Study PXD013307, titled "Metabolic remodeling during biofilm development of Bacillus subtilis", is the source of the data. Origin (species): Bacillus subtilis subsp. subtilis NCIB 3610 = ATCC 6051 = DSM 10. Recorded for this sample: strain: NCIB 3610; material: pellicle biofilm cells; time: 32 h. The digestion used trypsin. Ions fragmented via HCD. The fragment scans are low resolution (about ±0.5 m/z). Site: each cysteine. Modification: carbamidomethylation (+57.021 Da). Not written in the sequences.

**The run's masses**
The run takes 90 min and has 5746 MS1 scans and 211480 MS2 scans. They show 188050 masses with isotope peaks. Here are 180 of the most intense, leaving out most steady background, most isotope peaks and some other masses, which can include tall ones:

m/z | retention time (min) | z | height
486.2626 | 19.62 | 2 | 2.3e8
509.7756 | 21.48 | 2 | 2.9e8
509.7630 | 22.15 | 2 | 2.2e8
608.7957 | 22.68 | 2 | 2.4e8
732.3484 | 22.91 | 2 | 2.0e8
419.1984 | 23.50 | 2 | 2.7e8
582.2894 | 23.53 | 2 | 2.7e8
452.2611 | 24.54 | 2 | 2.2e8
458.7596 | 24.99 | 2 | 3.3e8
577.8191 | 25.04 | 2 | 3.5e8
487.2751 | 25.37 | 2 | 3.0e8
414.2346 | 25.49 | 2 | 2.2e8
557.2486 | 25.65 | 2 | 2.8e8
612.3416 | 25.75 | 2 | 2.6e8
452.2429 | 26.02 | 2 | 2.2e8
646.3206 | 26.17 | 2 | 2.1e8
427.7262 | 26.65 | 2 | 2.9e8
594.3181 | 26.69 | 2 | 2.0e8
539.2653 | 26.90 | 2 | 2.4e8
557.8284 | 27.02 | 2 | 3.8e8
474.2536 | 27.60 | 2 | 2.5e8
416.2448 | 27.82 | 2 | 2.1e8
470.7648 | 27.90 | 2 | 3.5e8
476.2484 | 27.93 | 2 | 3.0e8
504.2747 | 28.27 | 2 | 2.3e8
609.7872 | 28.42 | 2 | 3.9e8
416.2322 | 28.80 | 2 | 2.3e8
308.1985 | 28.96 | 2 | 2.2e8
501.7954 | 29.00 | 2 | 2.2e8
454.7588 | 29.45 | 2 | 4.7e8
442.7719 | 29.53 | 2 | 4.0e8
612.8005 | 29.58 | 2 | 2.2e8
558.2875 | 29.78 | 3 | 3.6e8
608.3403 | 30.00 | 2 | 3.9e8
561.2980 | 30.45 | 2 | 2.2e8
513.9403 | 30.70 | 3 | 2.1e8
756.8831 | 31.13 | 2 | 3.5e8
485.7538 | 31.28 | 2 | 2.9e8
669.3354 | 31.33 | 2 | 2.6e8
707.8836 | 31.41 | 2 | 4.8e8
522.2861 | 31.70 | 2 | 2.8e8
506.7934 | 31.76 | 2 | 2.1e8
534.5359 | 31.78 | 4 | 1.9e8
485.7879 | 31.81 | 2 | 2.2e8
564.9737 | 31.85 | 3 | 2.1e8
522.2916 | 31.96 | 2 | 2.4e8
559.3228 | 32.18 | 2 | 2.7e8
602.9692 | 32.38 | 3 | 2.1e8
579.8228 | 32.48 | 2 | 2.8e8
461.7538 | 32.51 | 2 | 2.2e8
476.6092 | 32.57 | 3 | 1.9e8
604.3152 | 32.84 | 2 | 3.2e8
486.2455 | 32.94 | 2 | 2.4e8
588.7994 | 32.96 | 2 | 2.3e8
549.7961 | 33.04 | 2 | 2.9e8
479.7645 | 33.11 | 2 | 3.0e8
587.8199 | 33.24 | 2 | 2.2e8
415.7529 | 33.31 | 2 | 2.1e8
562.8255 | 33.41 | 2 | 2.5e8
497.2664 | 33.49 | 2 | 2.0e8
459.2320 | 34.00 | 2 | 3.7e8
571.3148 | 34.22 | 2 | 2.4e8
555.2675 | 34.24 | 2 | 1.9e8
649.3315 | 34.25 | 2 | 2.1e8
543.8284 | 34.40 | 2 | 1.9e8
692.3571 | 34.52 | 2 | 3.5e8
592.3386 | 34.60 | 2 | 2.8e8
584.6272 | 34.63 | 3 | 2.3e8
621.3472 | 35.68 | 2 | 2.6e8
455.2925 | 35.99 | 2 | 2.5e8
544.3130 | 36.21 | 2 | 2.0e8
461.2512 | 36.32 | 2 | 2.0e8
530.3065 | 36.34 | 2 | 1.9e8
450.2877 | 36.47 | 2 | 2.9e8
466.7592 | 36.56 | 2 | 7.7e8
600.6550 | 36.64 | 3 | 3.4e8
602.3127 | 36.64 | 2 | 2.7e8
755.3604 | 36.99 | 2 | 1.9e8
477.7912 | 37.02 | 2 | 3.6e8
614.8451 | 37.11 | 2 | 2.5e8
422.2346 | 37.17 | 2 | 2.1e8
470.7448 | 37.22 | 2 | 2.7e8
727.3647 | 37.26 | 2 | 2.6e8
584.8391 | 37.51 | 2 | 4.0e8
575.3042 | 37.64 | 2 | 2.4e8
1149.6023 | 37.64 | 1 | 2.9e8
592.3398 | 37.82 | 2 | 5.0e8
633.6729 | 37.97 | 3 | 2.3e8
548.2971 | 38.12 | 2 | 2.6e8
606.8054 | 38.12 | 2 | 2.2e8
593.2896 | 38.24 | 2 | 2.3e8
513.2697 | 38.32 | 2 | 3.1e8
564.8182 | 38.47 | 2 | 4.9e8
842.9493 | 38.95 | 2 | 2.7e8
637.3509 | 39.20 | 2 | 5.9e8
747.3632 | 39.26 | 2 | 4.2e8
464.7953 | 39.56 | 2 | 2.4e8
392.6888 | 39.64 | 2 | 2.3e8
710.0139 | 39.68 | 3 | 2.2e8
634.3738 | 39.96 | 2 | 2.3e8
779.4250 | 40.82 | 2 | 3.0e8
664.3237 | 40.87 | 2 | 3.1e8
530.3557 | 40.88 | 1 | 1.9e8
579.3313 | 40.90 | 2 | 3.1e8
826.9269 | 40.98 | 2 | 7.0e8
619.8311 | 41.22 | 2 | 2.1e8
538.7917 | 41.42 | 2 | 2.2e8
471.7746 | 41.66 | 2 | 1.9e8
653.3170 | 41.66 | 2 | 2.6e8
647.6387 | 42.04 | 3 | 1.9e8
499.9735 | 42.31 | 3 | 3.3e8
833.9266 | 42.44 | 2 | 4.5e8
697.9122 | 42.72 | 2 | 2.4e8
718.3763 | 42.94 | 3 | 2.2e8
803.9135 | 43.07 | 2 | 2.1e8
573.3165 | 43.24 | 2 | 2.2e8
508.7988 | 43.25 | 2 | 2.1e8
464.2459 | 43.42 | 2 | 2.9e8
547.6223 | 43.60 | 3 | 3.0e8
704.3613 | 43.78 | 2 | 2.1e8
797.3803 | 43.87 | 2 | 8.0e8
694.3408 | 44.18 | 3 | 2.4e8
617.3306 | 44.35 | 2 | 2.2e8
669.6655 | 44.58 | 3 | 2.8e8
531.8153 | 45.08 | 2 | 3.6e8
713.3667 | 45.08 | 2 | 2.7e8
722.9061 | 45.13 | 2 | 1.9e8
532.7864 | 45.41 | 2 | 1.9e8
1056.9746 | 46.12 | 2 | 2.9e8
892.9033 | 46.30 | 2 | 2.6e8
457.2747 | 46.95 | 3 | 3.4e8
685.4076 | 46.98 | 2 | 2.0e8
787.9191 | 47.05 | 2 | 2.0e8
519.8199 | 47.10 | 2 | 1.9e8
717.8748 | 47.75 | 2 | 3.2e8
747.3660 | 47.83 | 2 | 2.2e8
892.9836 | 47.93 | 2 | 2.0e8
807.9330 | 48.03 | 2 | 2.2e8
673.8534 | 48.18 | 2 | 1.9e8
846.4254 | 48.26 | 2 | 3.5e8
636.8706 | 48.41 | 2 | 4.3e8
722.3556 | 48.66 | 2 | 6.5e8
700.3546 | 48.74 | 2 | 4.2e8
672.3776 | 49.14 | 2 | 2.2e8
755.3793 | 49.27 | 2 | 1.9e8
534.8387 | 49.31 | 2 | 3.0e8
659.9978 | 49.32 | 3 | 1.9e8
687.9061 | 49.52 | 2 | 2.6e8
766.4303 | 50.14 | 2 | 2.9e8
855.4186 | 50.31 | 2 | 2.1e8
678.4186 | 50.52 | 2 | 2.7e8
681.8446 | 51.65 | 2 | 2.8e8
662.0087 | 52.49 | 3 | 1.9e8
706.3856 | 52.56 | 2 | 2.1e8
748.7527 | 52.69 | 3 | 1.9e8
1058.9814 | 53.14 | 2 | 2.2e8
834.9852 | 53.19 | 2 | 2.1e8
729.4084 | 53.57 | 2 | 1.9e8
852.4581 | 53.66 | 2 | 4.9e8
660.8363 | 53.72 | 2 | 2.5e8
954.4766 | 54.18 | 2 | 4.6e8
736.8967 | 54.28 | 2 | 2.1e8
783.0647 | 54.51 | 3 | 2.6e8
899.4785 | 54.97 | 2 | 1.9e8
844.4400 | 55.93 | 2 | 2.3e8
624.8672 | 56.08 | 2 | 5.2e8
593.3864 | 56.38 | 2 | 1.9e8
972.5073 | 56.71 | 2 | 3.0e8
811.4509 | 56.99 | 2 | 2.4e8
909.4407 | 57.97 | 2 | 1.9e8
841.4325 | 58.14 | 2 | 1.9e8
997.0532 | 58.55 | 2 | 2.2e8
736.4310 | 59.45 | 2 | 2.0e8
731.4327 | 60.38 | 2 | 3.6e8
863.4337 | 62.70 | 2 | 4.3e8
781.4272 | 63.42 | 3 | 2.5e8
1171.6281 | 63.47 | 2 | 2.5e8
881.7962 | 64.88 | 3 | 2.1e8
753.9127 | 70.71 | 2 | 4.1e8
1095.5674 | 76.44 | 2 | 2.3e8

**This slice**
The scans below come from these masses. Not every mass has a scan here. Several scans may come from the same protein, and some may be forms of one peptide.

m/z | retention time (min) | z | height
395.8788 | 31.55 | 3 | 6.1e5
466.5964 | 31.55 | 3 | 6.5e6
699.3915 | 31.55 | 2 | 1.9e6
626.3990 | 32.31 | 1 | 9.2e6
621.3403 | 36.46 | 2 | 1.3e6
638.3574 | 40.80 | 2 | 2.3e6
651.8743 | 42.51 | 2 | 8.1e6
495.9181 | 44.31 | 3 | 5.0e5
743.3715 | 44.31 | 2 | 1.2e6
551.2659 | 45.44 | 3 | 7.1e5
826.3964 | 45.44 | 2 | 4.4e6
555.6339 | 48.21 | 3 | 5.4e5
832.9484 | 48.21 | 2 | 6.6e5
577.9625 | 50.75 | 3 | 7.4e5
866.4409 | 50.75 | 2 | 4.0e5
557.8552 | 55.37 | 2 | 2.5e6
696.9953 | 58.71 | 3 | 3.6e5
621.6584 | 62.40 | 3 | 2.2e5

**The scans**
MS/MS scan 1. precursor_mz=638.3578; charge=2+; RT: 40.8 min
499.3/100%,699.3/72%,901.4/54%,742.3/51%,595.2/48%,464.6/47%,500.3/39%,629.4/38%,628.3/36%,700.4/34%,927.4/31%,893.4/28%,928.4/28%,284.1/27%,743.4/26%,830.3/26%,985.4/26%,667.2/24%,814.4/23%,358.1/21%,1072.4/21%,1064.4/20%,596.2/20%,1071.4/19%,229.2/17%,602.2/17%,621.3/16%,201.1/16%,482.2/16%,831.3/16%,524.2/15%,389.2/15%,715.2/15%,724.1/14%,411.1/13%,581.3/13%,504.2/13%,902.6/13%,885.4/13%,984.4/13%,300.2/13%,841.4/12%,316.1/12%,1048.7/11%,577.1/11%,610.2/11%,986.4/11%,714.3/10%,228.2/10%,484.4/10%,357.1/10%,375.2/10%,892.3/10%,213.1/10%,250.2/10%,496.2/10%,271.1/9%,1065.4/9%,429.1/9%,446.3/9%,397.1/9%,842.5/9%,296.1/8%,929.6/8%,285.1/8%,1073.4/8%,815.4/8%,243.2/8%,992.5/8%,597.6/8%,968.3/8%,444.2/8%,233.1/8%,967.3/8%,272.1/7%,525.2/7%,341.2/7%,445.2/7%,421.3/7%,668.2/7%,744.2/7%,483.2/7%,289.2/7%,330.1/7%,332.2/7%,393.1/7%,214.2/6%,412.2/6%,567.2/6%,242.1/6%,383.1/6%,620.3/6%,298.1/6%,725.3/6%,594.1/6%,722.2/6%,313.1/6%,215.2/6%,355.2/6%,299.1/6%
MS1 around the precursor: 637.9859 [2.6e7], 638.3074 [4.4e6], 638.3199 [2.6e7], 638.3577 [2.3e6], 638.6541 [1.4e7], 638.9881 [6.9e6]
Peaks accounted for:
| m/z | ion |
|---|---|
| 629.4 | precursor-H2O++ |
| 830.3 | b9+ |
| 1072.4 | b12+ |
| 602.2 | y7+ |
| 831.3 | b9+ iso1 |
| 715.2 | y8+ |
| 885.4 | y10+ |
| 1048.7 | y11+ |
| 228.2 | b3+ |
| 446.3 | y5+ |
| 1073.4 | b12+ iso1 |
| 332.2 | y4+ |
Call: GAVYGLLGVNGAGK (45%)
From: Putative ABC transporter ATP-binding protein AlbC (albC, P71009), if the peptide is right

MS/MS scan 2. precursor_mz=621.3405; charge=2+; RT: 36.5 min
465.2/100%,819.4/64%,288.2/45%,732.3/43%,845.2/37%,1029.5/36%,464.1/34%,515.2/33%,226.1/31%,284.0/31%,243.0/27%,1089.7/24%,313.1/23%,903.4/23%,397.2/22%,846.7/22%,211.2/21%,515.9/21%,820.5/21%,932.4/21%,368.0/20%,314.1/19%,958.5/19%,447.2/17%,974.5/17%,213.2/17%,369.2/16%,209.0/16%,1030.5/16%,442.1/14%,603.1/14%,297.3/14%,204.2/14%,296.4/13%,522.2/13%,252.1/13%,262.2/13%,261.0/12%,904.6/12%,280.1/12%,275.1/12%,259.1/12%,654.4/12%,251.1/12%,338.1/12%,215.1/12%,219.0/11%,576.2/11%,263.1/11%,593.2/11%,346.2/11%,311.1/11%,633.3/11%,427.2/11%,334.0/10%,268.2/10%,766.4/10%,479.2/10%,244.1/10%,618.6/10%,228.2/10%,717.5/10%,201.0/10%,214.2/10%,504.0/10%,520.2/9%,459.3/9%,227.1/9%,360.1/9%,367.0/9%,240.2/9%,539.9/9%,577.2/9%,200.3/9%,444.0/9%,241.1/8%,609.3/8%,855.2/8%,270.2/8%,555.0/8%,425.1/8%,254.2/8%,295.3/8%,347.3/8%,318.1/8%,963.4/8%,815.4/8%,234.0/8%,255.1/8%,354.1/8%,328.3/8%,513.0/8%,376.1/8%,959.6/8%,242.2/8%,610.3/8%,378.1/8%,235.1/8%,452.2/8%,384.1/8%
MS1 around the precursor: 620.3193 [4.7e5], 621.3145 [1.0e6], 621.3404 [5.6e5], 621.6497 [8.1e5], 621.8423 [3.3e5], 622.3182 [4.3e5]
Peaks accounted for:
| m/z | ion |
|---|---|
| 819.4 | y7+ |
| 288.2 | y2+ |
| 1029.5 | y9+ |
| 515.2 | y9++ |
| 820.5 | y7+ iso1 |
| 932.4 | y8+ |
| 213.2 | b2+ |
| 1030.5 | y9+ iso1 |
| 633.3 | y5+ |
| 609.3 | b6+ |
| 270.2 | y2-H2O+ |
| 452.2 | a5+ |
Call: VIPIGEETDLR (75%)
From: Putative ABC transporter ATP-binding protein AlbC (albC, P71009), if the peptide is right

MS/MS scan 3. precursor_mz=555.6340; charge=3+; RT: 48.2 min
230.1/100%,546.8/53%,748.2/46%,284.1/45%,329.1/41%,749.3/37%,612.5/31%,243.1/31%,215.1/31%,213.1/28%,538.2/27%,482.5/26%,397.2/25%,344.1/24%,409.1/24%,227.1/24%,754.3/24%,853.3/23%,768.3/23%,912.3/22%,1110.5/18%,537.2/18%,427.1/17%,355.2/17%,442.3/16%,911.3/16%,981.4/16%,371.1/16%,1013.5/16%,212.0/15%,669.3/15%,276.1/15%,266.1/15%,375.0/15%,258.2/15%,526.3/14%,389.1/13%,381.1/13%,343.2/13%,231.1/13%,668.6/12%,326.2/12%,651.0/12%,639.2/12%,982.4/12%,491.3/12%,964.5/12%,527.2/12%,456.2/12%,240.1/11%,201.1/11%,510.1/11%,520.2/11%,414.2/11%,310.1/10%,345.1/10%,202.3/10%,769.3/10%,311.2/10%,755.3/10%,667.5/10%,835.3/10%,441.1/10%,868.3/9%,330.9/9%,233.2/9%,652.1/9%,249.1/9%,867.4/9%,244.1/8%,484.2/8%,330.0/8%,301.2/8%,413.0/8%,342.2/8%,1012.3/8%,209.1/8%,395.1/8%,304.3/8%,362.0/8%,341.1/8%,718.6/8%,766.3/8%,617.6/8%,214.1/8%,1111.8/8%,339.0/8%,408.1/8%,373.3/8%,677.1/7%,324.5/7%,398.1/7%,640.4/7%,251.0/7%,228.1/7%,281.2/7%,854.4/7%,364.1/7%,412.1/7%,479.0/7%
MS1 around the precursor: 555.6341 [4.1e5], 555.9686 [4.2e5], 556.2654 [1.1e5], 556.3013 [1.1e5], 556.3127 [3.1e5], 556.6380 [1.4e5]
Peaks accounted for:
| m/z | ion |
|---|---|
| 230.1 | b2+ |
| 546.8 | y9-H2O++ |
| 329.1 | b3+ |
| 612.5 | y10++ |
| 538.2 | b5-NH3+ |
| 754.3 | y6+ |
| 1110.5 | y9+ |
| 427.1 | y7++ |
| 442.3 | b4+ |
| 981.4 | y8+ |
| 276.1 | y2+ |
| 526.3 | y4+ |
| 389.1 | y3+ |
| 639.2 | y5+ or b11++ |
| 982.4 | y8+ iso1 |
| 491.3 | y8++ |
| 456.2 | b8++ |
| 414.2 | a4+ |
| 755.3 | y6+ iso1 |
| 718.6 | y12++ |
Call: DNVILEQVDLHLEK (99%)
From: Putative ABC transporter ATP-binding protein AlbC (albC, P71009)

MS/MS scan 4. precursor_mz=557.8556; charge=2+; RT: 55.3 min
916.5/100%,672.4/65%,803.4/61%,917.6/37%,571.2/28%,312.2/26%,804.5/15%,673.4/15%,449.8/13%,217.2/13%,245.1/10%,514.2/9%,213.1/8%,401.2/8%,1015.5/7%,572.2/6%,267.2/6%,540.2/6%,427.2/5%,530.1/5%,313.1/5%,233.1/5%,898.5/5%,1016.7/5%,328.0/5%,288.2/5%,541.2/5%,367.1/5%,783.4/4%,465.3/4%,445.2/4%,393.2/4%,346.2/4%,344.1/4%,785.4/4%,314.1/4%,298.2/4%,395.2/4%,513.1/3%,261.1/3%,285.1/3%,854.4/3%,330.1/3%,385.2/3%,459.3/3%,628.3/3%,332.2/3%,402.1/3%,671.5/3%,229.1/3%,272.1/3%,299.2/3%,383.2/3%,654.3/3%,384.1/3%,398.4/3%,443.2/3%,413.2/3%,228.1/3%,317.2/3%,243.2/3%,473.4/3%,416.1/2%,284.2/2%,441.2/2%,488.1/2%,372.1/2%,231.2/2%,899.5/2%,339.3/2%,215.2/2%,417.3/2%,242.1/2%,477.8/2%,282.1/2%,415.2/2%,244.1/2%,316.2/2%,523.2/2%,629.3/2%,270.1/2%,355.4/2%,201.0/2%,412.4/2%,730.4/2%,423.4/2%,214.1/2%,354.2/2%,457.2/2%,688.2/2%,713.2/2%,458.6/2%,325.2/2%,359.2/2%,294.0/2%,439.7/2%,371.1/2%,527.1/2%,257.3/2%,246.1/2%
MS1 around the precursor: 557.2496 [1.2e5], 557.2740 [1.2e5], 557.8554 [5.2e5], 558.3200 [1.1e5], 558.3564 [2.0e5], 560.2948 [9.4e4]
Peaks accounted for:
| m/z | ion |
|---|---|
| 916.5 | y8+ |
| 672.4 | y6+ |
| 803.4 | y7+ |
| 917.6 | y8+ iso1 |
| 571.2 | y5+ |
| 312.2 | b3+ |
| 804.5 | y7+ iso1 |
| 673.4 | y6+ iso1 |
| 449.8 | y8-H2O++ |
| 514.2 | y4+ |
| 401.2 | y3+ |
| 1015.5 | y9+ |
| 572.2 | y5+ iso1 |
| 898.5 | y8-H2O+ |
| 1016.7 | y9+ iso1 |
| 785.4 | y7-H2O+ |
| 383.2 | y3-H2O+ |
| 654.3 | y6-H2O+ |
| 443.2 | b4+ |
| 284.2 | a3+ |
| 415.2 | a4+ |
| 270.1 | y2-H2O+ |
Call: VVLMTGLLLR (99%)
From: Putative ABC transporter ATP-binding protein AlbC (albC, P71009)

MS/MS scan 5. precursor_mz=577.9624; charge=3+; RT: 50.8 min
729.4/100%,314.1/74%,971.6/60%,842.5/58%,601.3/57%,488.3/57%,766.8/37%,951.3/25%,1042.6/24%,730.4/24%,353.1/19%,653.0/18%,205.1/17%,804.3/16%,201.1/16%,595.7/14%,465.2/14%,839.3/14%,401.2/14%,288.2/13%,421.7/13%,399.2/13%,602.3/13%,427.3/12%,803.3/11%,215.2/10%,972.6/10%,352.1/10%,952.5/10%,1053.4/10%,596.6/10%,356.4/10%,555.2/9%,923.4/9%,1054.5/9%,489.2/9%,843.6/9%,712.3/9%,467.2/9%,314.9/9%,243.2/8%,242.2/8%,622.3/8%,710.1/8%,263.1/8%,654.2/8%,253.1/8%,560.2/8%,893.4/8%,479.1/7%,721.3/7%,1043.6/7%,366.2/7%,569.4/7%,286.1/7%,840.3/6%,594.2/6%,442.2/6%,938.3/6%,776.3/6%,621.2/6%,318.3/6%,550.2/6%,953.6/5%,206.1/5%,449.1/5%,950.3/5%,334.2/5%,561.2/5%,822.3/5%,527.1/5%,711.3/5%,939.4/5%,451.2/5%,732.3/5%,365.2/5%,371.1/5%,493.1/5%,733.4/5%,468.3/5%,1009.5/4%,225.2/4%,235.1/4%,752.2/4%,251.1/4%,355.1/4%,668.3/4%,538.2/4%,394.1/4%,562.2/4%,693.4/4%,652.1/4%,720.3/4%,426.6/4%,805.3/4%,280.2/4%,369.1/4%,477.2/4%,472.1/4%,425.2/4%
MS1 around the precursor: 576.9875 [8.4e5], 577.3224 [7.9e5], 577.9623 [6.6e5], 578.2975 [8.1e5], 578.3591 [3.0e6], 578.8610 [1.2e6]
Peaks accounted for:
| m/z | ion |
|---|---|
| 314.1 | b3+ |
| 766.8 | y12++ |
| 201.1 | b2+ |
| 595.7 | y9++ |
| 839.3 | y6+ |
| 1053.4 | y8+ |
| 467.2 | y3+ |
| 893.4 | b8+ |
| 840.3 | y6+ iso1 |
| 938.3 | y7+ |
| 752.2 | y5+ |
Call: SILDIHDVSVWYER (99%)
From: Putative ABC transporter ATP-binding protein AlbC (albC, P71009)

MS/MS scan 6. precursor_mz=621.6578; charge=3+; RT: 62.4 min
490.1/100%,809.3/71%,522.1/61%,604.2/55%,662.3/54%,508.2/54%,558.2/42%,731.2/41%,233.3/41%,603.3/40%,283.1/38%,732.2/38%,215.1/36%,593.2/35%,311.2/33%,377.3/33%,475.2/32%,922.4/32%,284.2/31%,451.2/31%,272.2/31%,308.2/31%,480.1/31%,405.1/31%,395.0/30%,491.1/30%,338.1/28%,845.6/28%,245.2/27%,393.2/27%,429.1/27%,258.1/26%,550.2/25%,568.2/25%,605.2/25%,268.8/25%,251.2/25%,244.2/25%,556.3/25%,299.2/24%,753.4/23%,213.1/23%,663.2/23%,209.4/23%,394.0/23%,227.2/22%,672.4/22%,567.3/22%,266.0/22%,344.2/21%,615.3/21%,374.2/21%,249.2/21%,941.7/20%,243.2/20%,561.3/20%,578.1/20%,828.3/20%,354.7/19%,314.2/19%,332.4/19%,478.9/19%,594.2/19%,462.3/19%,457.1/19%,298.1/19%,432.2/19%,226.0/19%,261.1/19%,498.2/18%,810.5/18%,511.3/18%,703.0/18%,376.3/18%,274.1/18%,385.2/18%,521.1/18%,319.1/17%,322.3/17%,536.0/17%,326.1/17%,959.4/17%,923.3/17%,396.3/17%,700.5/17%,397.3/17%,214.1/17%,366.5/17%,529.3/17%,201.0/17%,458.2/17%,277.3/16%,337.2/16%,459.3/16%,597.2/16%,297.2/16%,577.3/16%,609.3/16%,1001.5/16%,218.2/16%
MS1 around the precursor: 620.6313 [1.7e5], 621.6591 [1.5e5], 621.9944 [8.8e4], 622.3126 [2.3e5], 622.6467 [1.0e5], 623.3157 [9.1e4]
Peaks accounted for:
| m/z | ion |
|---|---|
| 809.3 | y7+ |
| 662.3 | y6+ |
| 731.2 | b6+ |
| 283.1 | a2+ |
| 311.2 | b2+ |
| 922.4 | y8+ |
| 550.2 | b5-H2O+ |
| 568.2 | b5+ |
| 663.2 | y6+ iso1 |
| 561.3 | y5+ |
| 828.3 | b7+ |
| 432.2 | y4+ |
| 810.5 | y7+ iso1 |
| 319.1 | y3+ |
| 923.3 | y8+ iso1 |
Call: YFAADYPLLFTEITAK (99%)
From: Putative ABC transporter ATP-binding protein AlbC (albC, P71009)

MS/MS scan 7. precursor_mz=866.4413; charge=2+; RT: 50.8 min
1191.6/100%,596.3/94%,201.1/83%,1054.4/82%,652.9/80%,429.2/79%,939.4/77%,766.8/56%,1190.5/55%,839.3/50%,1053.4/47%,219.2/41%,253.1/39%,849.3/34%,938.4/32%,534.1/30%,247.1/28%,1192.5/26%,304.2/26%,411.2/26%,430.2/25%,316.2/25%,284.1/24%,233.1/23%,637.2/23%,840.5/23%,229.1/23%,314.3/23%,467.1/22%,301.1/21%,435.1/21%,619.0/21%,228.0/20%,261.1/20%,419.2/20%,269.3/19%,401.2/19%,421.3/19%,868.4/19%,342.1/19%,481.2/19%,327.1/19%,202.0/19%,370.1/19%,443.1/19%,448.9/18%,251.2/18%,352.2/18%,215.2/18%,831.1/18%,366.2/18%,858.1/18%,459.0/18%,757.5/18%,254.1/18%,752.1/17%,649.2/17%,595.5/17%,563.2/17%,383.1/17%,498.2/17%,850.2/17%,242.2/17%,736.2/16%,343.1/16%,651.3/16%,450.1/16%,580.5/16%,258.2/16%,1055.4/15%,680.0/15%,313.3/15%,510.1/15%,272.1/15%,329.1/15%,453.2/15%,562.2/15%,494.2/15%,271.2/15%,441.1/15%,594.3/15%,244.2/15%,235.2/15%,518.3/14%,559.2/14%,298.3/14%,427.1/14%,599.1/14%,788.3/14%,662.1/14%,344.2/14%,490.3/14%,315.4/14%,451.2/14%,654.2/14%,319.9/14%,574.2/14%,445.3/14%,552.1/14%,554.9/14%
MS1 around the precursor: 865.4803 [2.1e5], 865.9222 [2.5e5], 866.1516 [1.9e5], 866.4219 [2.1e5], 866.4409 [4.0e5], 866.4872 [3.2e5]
The same neutral mass as scan 5, in a different charge state and at about the same time. Shared peaks include that scan's b2+, b3+, y3+, y6+, y7+, y8+ and y12++.
Peaks accounted for:
| m/z | ion |
|---|---|
| 596.3 | y9++ |
| 201.1 | b2+ |
| 429.2 | b4+ |
| 766.8 | y12++ |
| 1190.5 | y9+ |
| 839.3 | y6+ |
| 1053.4 | y8+ |
| 938.4 | y7+ |
| 304.2 | y2+ |
| 411.2 | b4-H2O+ |
| 430.2 | b4+ iso1 |
| 840.5 | y6+ iso1 |
| 314.3 | b3+ |
| 467.1 | y3+ |
| 401.2 | a4+ |
| 651.3 | a6+ |
Call: SILDIHDVSVWYER (99%)
From: Putative ABC transporter ATP-binding protein AlbC (albC, P71009)

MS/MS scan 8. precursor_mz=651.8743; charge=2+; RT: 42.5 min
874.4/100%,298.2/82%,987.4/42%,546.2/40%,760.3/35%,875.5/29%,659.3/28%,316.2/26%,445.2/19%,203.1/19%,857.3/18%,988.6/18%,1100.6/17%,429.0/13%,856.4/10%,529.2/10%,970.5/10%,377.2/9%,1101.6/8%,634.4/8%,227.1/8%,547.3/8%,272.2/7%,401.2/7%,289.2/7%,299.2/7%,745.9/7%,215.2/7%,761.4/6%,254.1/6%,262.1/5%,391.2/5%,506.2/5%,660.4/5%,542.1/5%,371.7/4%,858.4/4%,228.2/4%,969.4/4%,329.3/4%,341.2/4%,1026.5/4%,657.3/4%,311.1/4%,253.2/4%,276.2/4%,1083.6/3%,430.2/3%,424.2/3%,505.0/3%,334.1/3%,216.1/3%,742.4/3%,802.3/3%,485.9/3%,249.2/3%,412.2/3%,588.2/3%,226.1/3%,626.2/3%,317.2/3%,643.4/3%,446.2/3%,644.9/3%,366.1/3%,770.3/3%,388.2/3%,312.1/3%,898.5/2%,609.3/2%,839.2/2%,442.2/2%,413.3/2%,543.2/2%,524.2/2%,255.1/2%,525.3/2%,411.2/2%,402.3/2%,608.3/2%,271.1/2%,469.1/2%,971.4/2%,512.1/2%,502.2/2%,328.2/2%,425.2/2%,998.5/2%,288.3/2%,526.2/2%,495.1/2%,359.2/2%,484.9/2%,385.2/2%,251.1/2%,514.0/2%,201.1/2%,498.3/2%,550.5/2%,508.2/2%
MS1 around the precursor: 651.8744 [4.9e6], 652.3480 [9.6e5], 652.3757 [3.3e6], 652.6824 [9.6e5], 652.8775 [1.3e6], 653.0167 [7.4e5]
Peaks accounted for:
| m/z | ion |
|---|---|
| 874.4 | y8+ |
| 298.2 | b3-H2O+ |
| 987.4 | y9+ |
| 546.2 | y5+ |
| 760.3 | y7+ |
| 875.5 | y8+ iso1 |
| 659.3 | y6+ |
| 316.2 | b3+ |
| 445.2 | y4+ |
| 203.1 | b2+ |
| 857.3 | y8-NH3+ |
| 988.6 | y9+ iso1 |
| 1100.6 | y10+ |
| 856.4 | y8-H2O+ |
| 529.2 | y5-NH3+ |
| 970.5 | y9-NH3+ |
| 1101.6 | y10+ iso1 |
| 547.3 | y5+ iso1 |
| 401.2 | a4+ |
| 289.2 | y2+ |
| 761.4 | y7+ iso1 |
| 660.4 | y6+ iso1 |
| 969.4 | y9-H2O+ |
| 742.4 | y7-H2O+ |
| 626.2 | b6-H2O+ |
| 446.2 | y4+ iso1 |
| 388.2 | y3+ |
| 898.5 | b9-NH3+ |
| 411.2 | b4-H2O+ |
| 271.1 | y2-H2O+ |
| 971.4 | y9-NH3+ iso1 |
Call: TTLINTLTGVNR (99%)
From: Putative ABC transporter ATP-binding protein AlbC (albC, P71009)

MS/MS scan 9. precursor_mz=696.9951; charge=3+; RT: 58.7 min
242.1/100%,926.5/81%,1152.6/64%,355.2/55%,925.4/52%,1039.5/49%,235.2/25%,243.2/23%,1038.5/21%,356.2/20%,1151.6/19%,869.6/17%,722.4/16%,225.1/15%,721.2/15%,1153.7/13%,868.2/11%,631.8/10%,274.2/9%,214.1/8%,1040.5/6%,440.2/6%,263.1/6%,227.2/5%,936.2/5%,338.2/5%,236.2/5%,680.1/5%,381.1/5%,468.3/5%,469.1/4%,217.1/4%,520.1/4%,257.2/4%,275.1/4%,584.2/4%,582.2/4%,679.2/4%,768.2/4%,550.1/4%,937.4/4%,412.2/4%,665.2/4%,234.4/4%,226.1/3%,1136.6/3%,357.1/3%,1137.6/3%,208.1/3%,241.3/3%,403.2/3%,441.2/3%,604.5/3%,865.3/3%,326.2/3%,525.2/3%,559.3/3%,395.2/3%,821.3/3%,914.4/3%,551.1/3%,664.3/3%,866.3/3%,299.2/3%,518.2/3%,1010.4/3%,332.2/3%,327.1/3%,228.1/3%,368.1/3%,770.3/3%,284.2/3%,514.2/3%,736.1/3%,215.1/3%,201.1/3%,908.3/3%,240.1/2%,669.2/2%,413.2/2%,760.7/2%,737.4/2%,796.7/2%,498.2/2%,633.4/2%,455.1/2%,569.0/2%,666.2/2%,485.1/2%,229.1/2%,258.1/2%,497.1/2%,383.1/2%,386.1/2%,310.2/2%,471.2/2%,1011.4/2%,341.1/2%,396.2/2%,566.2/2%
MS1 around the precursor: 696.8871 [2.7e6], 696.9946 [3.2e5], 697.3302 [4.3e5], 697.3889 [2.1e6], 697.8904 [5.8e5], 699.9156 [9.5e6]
Peaks accounted for:
| m/z | ion |
|---|---|
| 925.4 | a8+ |
| 235.2 | a2+ |
| 263.1 | b2+ |
Call: DFSEQQFASLAEAFHFSK (90%)
From: Putative ABC transporter ATP-binding protein AlbC (albC, P71009)

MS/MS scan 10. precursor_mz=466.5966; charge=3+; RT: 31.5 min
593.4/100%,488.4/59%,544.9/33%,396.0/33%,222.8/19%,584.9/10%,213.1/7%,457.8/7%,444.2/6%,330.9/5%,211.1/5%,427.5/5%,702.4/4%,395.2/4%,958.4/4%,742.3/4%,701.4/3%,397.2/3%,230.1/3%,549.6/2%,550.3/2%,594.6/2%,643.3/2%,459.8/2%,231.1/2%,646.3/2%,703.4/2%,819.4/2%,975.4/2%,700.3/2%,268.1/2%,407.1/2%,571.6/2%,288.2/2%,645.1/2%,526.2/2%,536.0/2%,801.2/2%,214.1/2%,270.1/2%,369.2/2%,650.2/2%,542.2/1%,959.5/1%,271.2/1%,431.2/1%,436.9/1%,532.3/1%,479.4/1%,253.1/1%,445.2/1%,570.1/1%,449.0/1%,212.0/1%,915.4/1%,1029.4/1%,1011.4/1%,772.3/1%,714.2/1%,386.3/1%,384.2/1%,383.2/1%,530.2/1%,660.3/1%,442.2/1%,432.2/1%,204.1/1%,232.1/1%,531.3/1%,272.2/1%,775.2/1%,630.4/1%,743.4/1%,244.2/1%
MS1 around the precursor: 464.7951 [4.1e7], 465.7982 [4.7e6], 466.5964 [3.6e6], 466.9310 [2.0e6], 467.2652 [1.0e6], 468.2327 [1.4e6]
Peaks accounted for:
| m/z | ion |
|---|---|
| 593.4 | y10++ |
| 488.4 | y8++ |
| 544.9 | y9++ |
| 396.0 | y10+++ |
| 222.8 | y3++ |
| 213.1 | b2+ |
| 444.2 | y3+ |
| 958.4 | y8-NH3+ |
| 643.3 | y5-NH3+ |
| 459.8 | y7++ |
| 959.5 | y8-NH3+ iso1 |
| 445.2 | y3+ iso1 |
Call: VIPIGEETDLRR (98%)
From: Putative ABC transporter ATP-binding protein AlbC (albC, P71009)

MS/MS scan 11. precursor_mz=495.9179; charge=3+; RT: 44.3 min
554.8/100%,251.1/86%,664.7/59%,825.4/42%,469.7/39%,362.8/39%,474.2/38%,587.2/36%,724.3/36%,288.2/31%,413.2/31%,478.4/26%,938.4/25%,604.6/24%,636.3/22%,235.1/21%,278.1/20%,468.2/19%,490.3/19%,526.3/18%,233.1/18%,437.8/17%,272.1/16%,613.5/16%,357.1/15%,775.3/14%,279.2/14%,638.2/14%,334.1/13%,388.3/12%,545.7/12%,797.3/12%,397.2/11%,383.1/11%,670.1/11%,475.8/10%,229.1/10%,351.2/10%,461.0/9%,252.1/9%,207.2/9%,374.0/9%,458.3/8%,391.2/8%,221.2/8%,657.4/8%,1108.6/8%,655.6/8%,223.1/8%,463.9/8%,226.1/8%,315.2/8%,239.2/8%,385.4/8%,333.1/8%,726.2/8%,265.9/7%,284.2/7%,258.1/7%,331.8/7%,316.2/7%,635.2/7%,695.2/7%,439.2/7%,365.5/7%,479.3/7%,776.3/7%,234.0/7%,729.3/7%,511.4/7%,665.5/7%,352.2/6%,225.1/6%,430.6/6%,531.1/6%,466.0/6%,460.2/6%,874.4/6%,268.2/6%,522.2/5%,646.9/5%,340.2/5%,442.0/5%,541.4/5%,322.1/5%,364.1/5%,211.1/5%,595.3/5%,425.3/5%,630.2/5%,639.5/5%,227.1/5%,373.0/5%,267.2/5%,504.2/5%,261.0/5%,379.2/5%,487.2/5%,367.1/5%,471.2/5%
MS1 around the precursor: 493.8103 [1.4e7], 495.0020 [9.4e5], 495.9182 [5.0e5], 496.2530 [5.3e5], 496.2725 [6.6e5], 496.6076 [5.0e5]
Peaks accounted for:
| m/z | ion |
|---|---|
| 554.8 | y9++ |
| 251.1 | a2+ |
| 604.6 | y10++ |
| 468.2 | b8++ |
| 490.3 | precursor-H2O+++ |
| 437.8 | y7++ |
| 775.3 | y6+ |
| 638.2 | y5+ |
| 388.3 | y6++ |
| 1108.6 | y9+ |
| 776.3 | y6+ iso1 |
| 511.4 | y8++ |
| 874.4 | y7+ |
| 261.0 | b2-H2O+ |
Call: DYVSFVHSLYQK (99%)
From: Putative ABC transporter ATP-binding protein AlbC (albC, P71009)

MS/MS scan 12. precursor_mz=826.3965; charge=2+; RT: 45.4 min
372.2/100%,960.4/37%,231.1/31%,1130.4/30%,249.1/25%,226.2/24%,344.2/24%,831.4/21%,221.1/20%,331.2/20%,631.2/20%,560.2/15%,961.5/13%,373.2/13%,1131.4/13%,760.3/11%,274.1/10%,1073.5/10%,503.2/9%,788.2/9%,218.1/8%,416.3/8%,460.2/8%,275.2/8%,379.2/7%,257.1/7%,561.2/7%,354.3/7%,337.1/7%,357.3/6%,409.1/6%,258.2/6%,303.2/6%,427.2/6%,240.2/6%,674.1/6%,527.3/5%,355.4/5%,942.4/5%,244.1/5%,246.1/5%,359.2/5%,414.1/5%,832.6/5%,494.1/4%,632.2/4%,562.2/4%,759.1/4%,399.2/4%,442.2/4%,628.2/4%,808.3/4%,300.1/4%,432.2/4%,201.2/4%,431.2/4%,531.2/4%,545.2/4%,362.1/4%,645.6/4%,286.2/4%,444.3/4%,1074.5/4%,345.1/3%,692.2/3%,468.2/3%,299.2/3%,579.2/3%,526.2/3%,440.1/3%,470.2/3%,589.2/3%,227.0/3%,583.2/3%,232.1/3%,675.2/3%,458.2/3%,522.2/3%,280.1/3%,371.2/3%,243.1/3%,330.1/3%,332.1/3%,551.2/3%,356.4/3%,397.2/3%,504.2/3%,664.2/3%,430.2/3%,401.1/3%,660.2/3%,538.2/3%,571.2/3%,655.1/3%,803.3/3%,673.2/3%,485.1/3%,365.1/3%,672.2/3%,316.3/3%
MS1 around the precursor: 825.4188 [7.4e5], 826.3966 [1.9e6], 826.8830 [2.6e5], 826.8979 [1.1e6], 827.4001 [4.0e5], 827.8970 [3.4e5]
Peaks accounted for:
| m/z | ion |
|---|---|
| 372.2 | y3+ |
| 960.4 | y9+ |
| 231.1 | b2-H2O+ |
| 1130.4 | y11+ |
| 249.1 | b2+ |
| 344.2 | b3-H2O+ |
| 831.4 | y8+ |
| 221.1 | a2+ |
| 631.2 | y6+ |
| 560.2 | y5+ |
| 961.5 | y9+ iso1 |
| 373.2 | y3+ iso1 |
| 760.3 | y7+ |
| 1073.5 | y10+ |
| 503.2 | y4+ |
| 416.3 | y8++ |
| 257.1 | y2-H2O+ |
| 942.4 | y9-H2O+ |
| 832.6 | y8+ iso1 |
| 632.2 | y6+ iso1 |
| 362.1 | b3+ |
| 692.2 | b6+ |
| 579.2 | b5+ |
| 522.2 | b4+ |
| 551.2 | a5+ |
| 803.3 | b7-H2O+ |
Call: FTLCGIEAEAGMPQK (99%)
From: Putative ABC transporter ATP-binding protein AlbC (albC, P71009)

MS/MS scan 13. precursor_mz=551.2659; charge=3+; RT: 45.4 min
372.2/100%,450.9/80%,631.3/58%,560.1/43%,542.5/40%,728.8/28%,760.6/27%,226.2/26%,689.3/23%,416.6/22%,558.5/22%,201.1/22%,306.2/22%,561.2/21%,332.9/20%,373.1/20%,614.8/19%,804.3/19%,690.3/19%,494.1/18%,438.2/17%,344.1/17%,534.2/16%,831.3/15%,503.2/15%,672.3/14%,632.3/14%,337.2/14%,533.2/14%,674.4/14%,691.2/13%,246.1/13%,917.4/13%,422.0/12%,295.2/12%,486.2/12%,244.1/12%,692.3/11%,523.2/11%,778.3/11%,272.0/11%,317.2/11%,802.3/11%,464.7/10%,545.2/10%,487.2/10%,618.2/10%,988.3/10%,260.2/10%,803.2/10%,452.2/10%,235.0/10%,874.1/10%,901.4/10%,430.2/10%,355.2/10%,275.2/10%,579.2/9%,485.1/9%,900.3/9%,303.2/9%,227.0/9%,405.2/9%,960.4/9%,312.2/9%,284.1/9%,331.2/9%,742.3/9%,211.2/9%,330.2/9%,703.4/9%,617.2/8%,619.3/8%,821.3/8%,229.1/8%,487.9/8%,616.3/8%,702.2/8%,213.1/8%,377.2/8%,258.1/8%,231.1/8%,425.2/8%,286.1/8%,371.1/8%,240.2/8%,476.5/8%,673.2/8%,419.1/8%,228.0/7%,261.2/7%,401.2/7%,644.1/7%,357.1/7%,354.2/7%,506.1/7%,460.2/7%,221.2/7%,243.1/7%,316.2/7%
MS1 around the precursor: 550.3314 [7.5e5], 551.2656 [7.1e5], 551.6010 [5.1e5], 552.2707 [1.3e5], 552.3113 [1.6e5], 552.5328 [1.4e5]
Same neutral mass as scan 12, in a different charge state and at about the same time. Shared peaks include that scan's b5+, y3+, y4+, y5+, y6+, y8+ and y9+.
Peaks accounted for:
| m/z | ion |
|---|---|
| 372.2 | y3+ |
| 631.3 | y6+ |
| 560.1 | y5+ |
| 689.3 | b13++ |
| 373.1 | y3+ iso1 |
| 344.1 | b3-H2O+ |
| 831.3 | y8+ |
| 503.2 | y4+ |
| 632.3 | y6+ iso1 |
| 275.2 | y2+ |
| 579.2 | b5+ |
| 960.4 | y9+ |
| 821.3 | b7+ |
| 702.2 | y13++ |
| 258.1 | y2-NH3+ |
| 231.1 | b2-H2O+ |
| 354.2 | y3-H2O+ |
| 221.2 | a2+ |
| 316.2 | y6++ |
Call: FTLCGIEAEAGMPQK (99%)
From: Putative ABC transporter ATP-binding protein AlbC (albC, P71009)

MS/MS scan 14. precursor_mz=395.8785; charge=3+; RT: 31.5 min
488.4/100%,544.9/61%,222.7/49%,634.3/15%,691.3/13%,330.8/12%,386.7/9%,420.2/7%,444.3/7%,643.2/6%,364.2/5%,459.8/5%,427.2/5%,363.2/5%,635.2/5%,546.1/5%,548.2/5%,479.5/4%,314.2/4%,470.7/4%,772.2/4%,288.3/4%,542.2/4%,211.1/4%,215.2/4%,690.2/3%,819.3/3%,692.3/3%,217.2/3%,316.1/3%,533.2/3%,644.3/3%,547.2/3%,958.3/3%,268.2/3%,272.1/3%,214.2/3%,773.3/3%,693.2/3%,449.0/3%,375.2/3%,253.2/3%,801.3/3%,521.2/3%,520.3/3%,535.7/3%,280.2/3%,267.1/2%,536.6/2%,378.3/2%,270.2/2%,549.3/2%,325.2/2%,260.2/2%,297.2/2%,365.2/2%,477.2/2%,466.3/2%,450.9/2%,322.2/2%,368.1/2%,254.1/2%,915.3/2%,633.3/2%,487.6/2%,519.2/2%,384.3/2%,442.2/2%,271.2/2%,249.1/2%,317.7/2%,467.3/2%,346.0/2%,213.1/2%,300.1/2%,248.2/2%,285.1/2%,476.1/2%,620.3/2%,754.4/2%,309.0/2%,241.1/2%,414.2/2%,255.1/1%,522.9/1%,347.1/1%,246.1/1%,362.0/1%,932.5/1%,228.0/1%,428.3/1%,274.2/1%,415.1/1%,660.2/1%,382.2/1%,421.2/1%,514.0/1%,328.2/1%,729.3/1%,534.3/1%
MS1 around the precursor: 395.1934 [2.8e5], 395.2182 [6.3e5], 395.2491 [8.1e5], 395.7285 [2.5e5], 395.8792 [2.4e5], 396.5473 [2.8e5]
Compared with scan 10, the neutral mass is about 212.15 Da lighter. The two peak together, so the shorter may have broken off the longer in the ion source. Recurring here: that scan's y3+, y3++, y7++, y8++ and y9++.
Peaks accounted for:
| m/z | ion |
|---|---|
| 488.4 | y8++ |
| 544.9 | y9++ |
| 222.7 | y3++ |
| 330.8 | y5++ |
| 444.3 | y3+ |
| 459.8 | y7++ |
| 211.1 | b2+ |
| 268.2 | b3+ |
Call: PIGEETDLRR (98%)
From: Putative ABC transporter ATP-binding protein AlbC (albC, P71009)

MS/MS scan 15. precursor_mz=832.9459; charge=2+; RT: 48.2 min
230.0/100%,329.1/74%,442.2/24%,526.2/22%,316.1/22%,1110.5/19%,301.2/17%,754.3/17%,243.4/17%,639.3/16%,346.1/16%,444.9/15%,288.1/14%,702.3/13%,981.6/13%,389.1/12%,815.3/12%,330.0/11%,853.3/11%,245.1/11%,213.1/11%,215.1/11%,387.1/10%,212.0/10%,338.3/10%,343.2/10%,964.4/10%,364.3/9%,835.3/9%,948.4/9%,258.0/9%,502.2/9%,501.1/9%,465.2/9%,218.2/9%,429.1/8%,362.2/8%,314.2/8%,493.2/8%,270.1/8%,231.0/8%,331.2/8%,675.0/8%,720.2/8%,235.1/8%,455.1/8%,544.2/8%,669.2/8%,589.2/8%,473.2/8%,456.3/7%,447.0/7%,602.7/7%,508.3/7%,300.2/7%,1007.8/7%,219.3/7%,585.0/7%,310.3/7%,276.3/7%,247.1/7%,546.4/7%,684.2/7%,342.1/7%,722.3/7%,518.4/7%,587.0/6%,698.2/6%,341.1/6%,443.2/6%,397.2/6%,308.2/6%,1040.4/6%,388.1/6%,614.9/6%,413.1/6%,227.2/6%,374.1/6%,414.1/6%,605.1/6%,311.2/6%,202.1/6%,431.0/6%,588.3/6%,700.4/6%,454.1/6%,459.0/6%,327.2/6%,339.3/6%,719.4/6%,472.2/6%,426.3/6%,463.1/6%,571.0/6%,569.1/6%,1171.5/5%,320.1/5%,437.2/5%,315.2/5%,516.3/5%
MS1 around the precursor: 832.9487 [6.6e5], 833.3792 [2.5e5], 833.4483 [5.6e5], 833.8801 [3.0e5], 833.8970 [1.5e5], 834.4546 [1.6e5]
Same neutral mass as scan 3, at another charge and at about the same time. Shared peaks include scan 3's b2+, b3+, b4+, y3+, y4+, y6+, y8+ and y9+.
Peaks accounted for:
| m/z | ion |
|---|---|
| 230.0 | b2+ |
| 329.1 | b3+ |
| 442.2 | b4+ |
| 526.2 | y4+ |
| 1110.5 | y9+ |
| 301.2 | a3+ |
| 754.3 | y6+ |
| 639.3 | y5+ |
| 981.6 | y8+ |
| 389.1 | y3+ |
| 853.3 | y7+ |
| 212.0 | b2-H2O+ |
| 258.0 | y2-H2O+ |
| 508.3 | y4-H2O+ |
| 443.2 | b4+ iso1 |
| 202.1 | a2+ |
Call: DNVILEQVDLHLEK (99%)
From: Putative ABC transporter ATP-binding protein AlbC (albC, P71009)

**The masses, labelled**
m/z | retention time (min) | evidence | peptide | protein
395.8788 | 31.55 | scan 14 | PIGEETDLRR | albC
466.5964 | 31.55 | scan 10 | VIPIGEETDLRR | albC
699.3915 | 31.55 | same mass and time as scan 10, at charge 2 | VIPIGEETDLRR | albC
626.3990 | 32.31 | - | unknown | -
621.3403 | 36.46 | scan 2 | VIPIGEETDLR (uncertain) | albC, if the peptide is right
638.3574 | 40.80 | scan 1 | GAVYGLLGVNGAGK (only a guess) | albC, if the peptide is right
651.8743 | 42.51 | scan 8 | TTLINTLTGVNR | albC
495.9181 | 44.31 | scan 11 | DYVSFVHSLYQK | albC
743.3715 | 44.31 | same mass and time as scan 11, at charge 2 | DYVSFVHSLYQK | albC
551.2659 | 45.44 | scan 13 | FTLCGIEAEAGMPQK | albC
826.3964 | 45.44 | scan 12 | FTLCGIEAEAGMPQK | albC
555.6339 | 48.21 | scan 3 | DNVILEQVDLHLEK | albC
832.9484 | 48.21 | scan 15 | DNVILEQVDLHLEK | albC
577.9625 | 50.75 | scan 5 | SILDIHDVSVWYER | albC
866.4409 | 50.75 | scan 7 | SILDIHDVSVWYER | albC
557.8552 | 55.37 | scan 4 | VVLMTGLLLR | albC
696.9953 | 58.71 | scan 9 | DFSEQQFASLAEAFHFSK | albC
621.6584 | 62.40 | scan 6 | YFAADYPLLFTEITAK | albC

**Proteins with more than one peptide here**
- Scans 3, 4, 5, 6, 7, 8, 9, 10, 11, 12, 13, 14 and 15: 10 peptides of Putative ABC transporter ATP-binding protein AlbC (albC, P71009). These scans cover residues 2-29, 44-55, 61-75, 85-130, 147-156 and 219-230 of its 239 residues. Scans 1 and 2 may belong here too.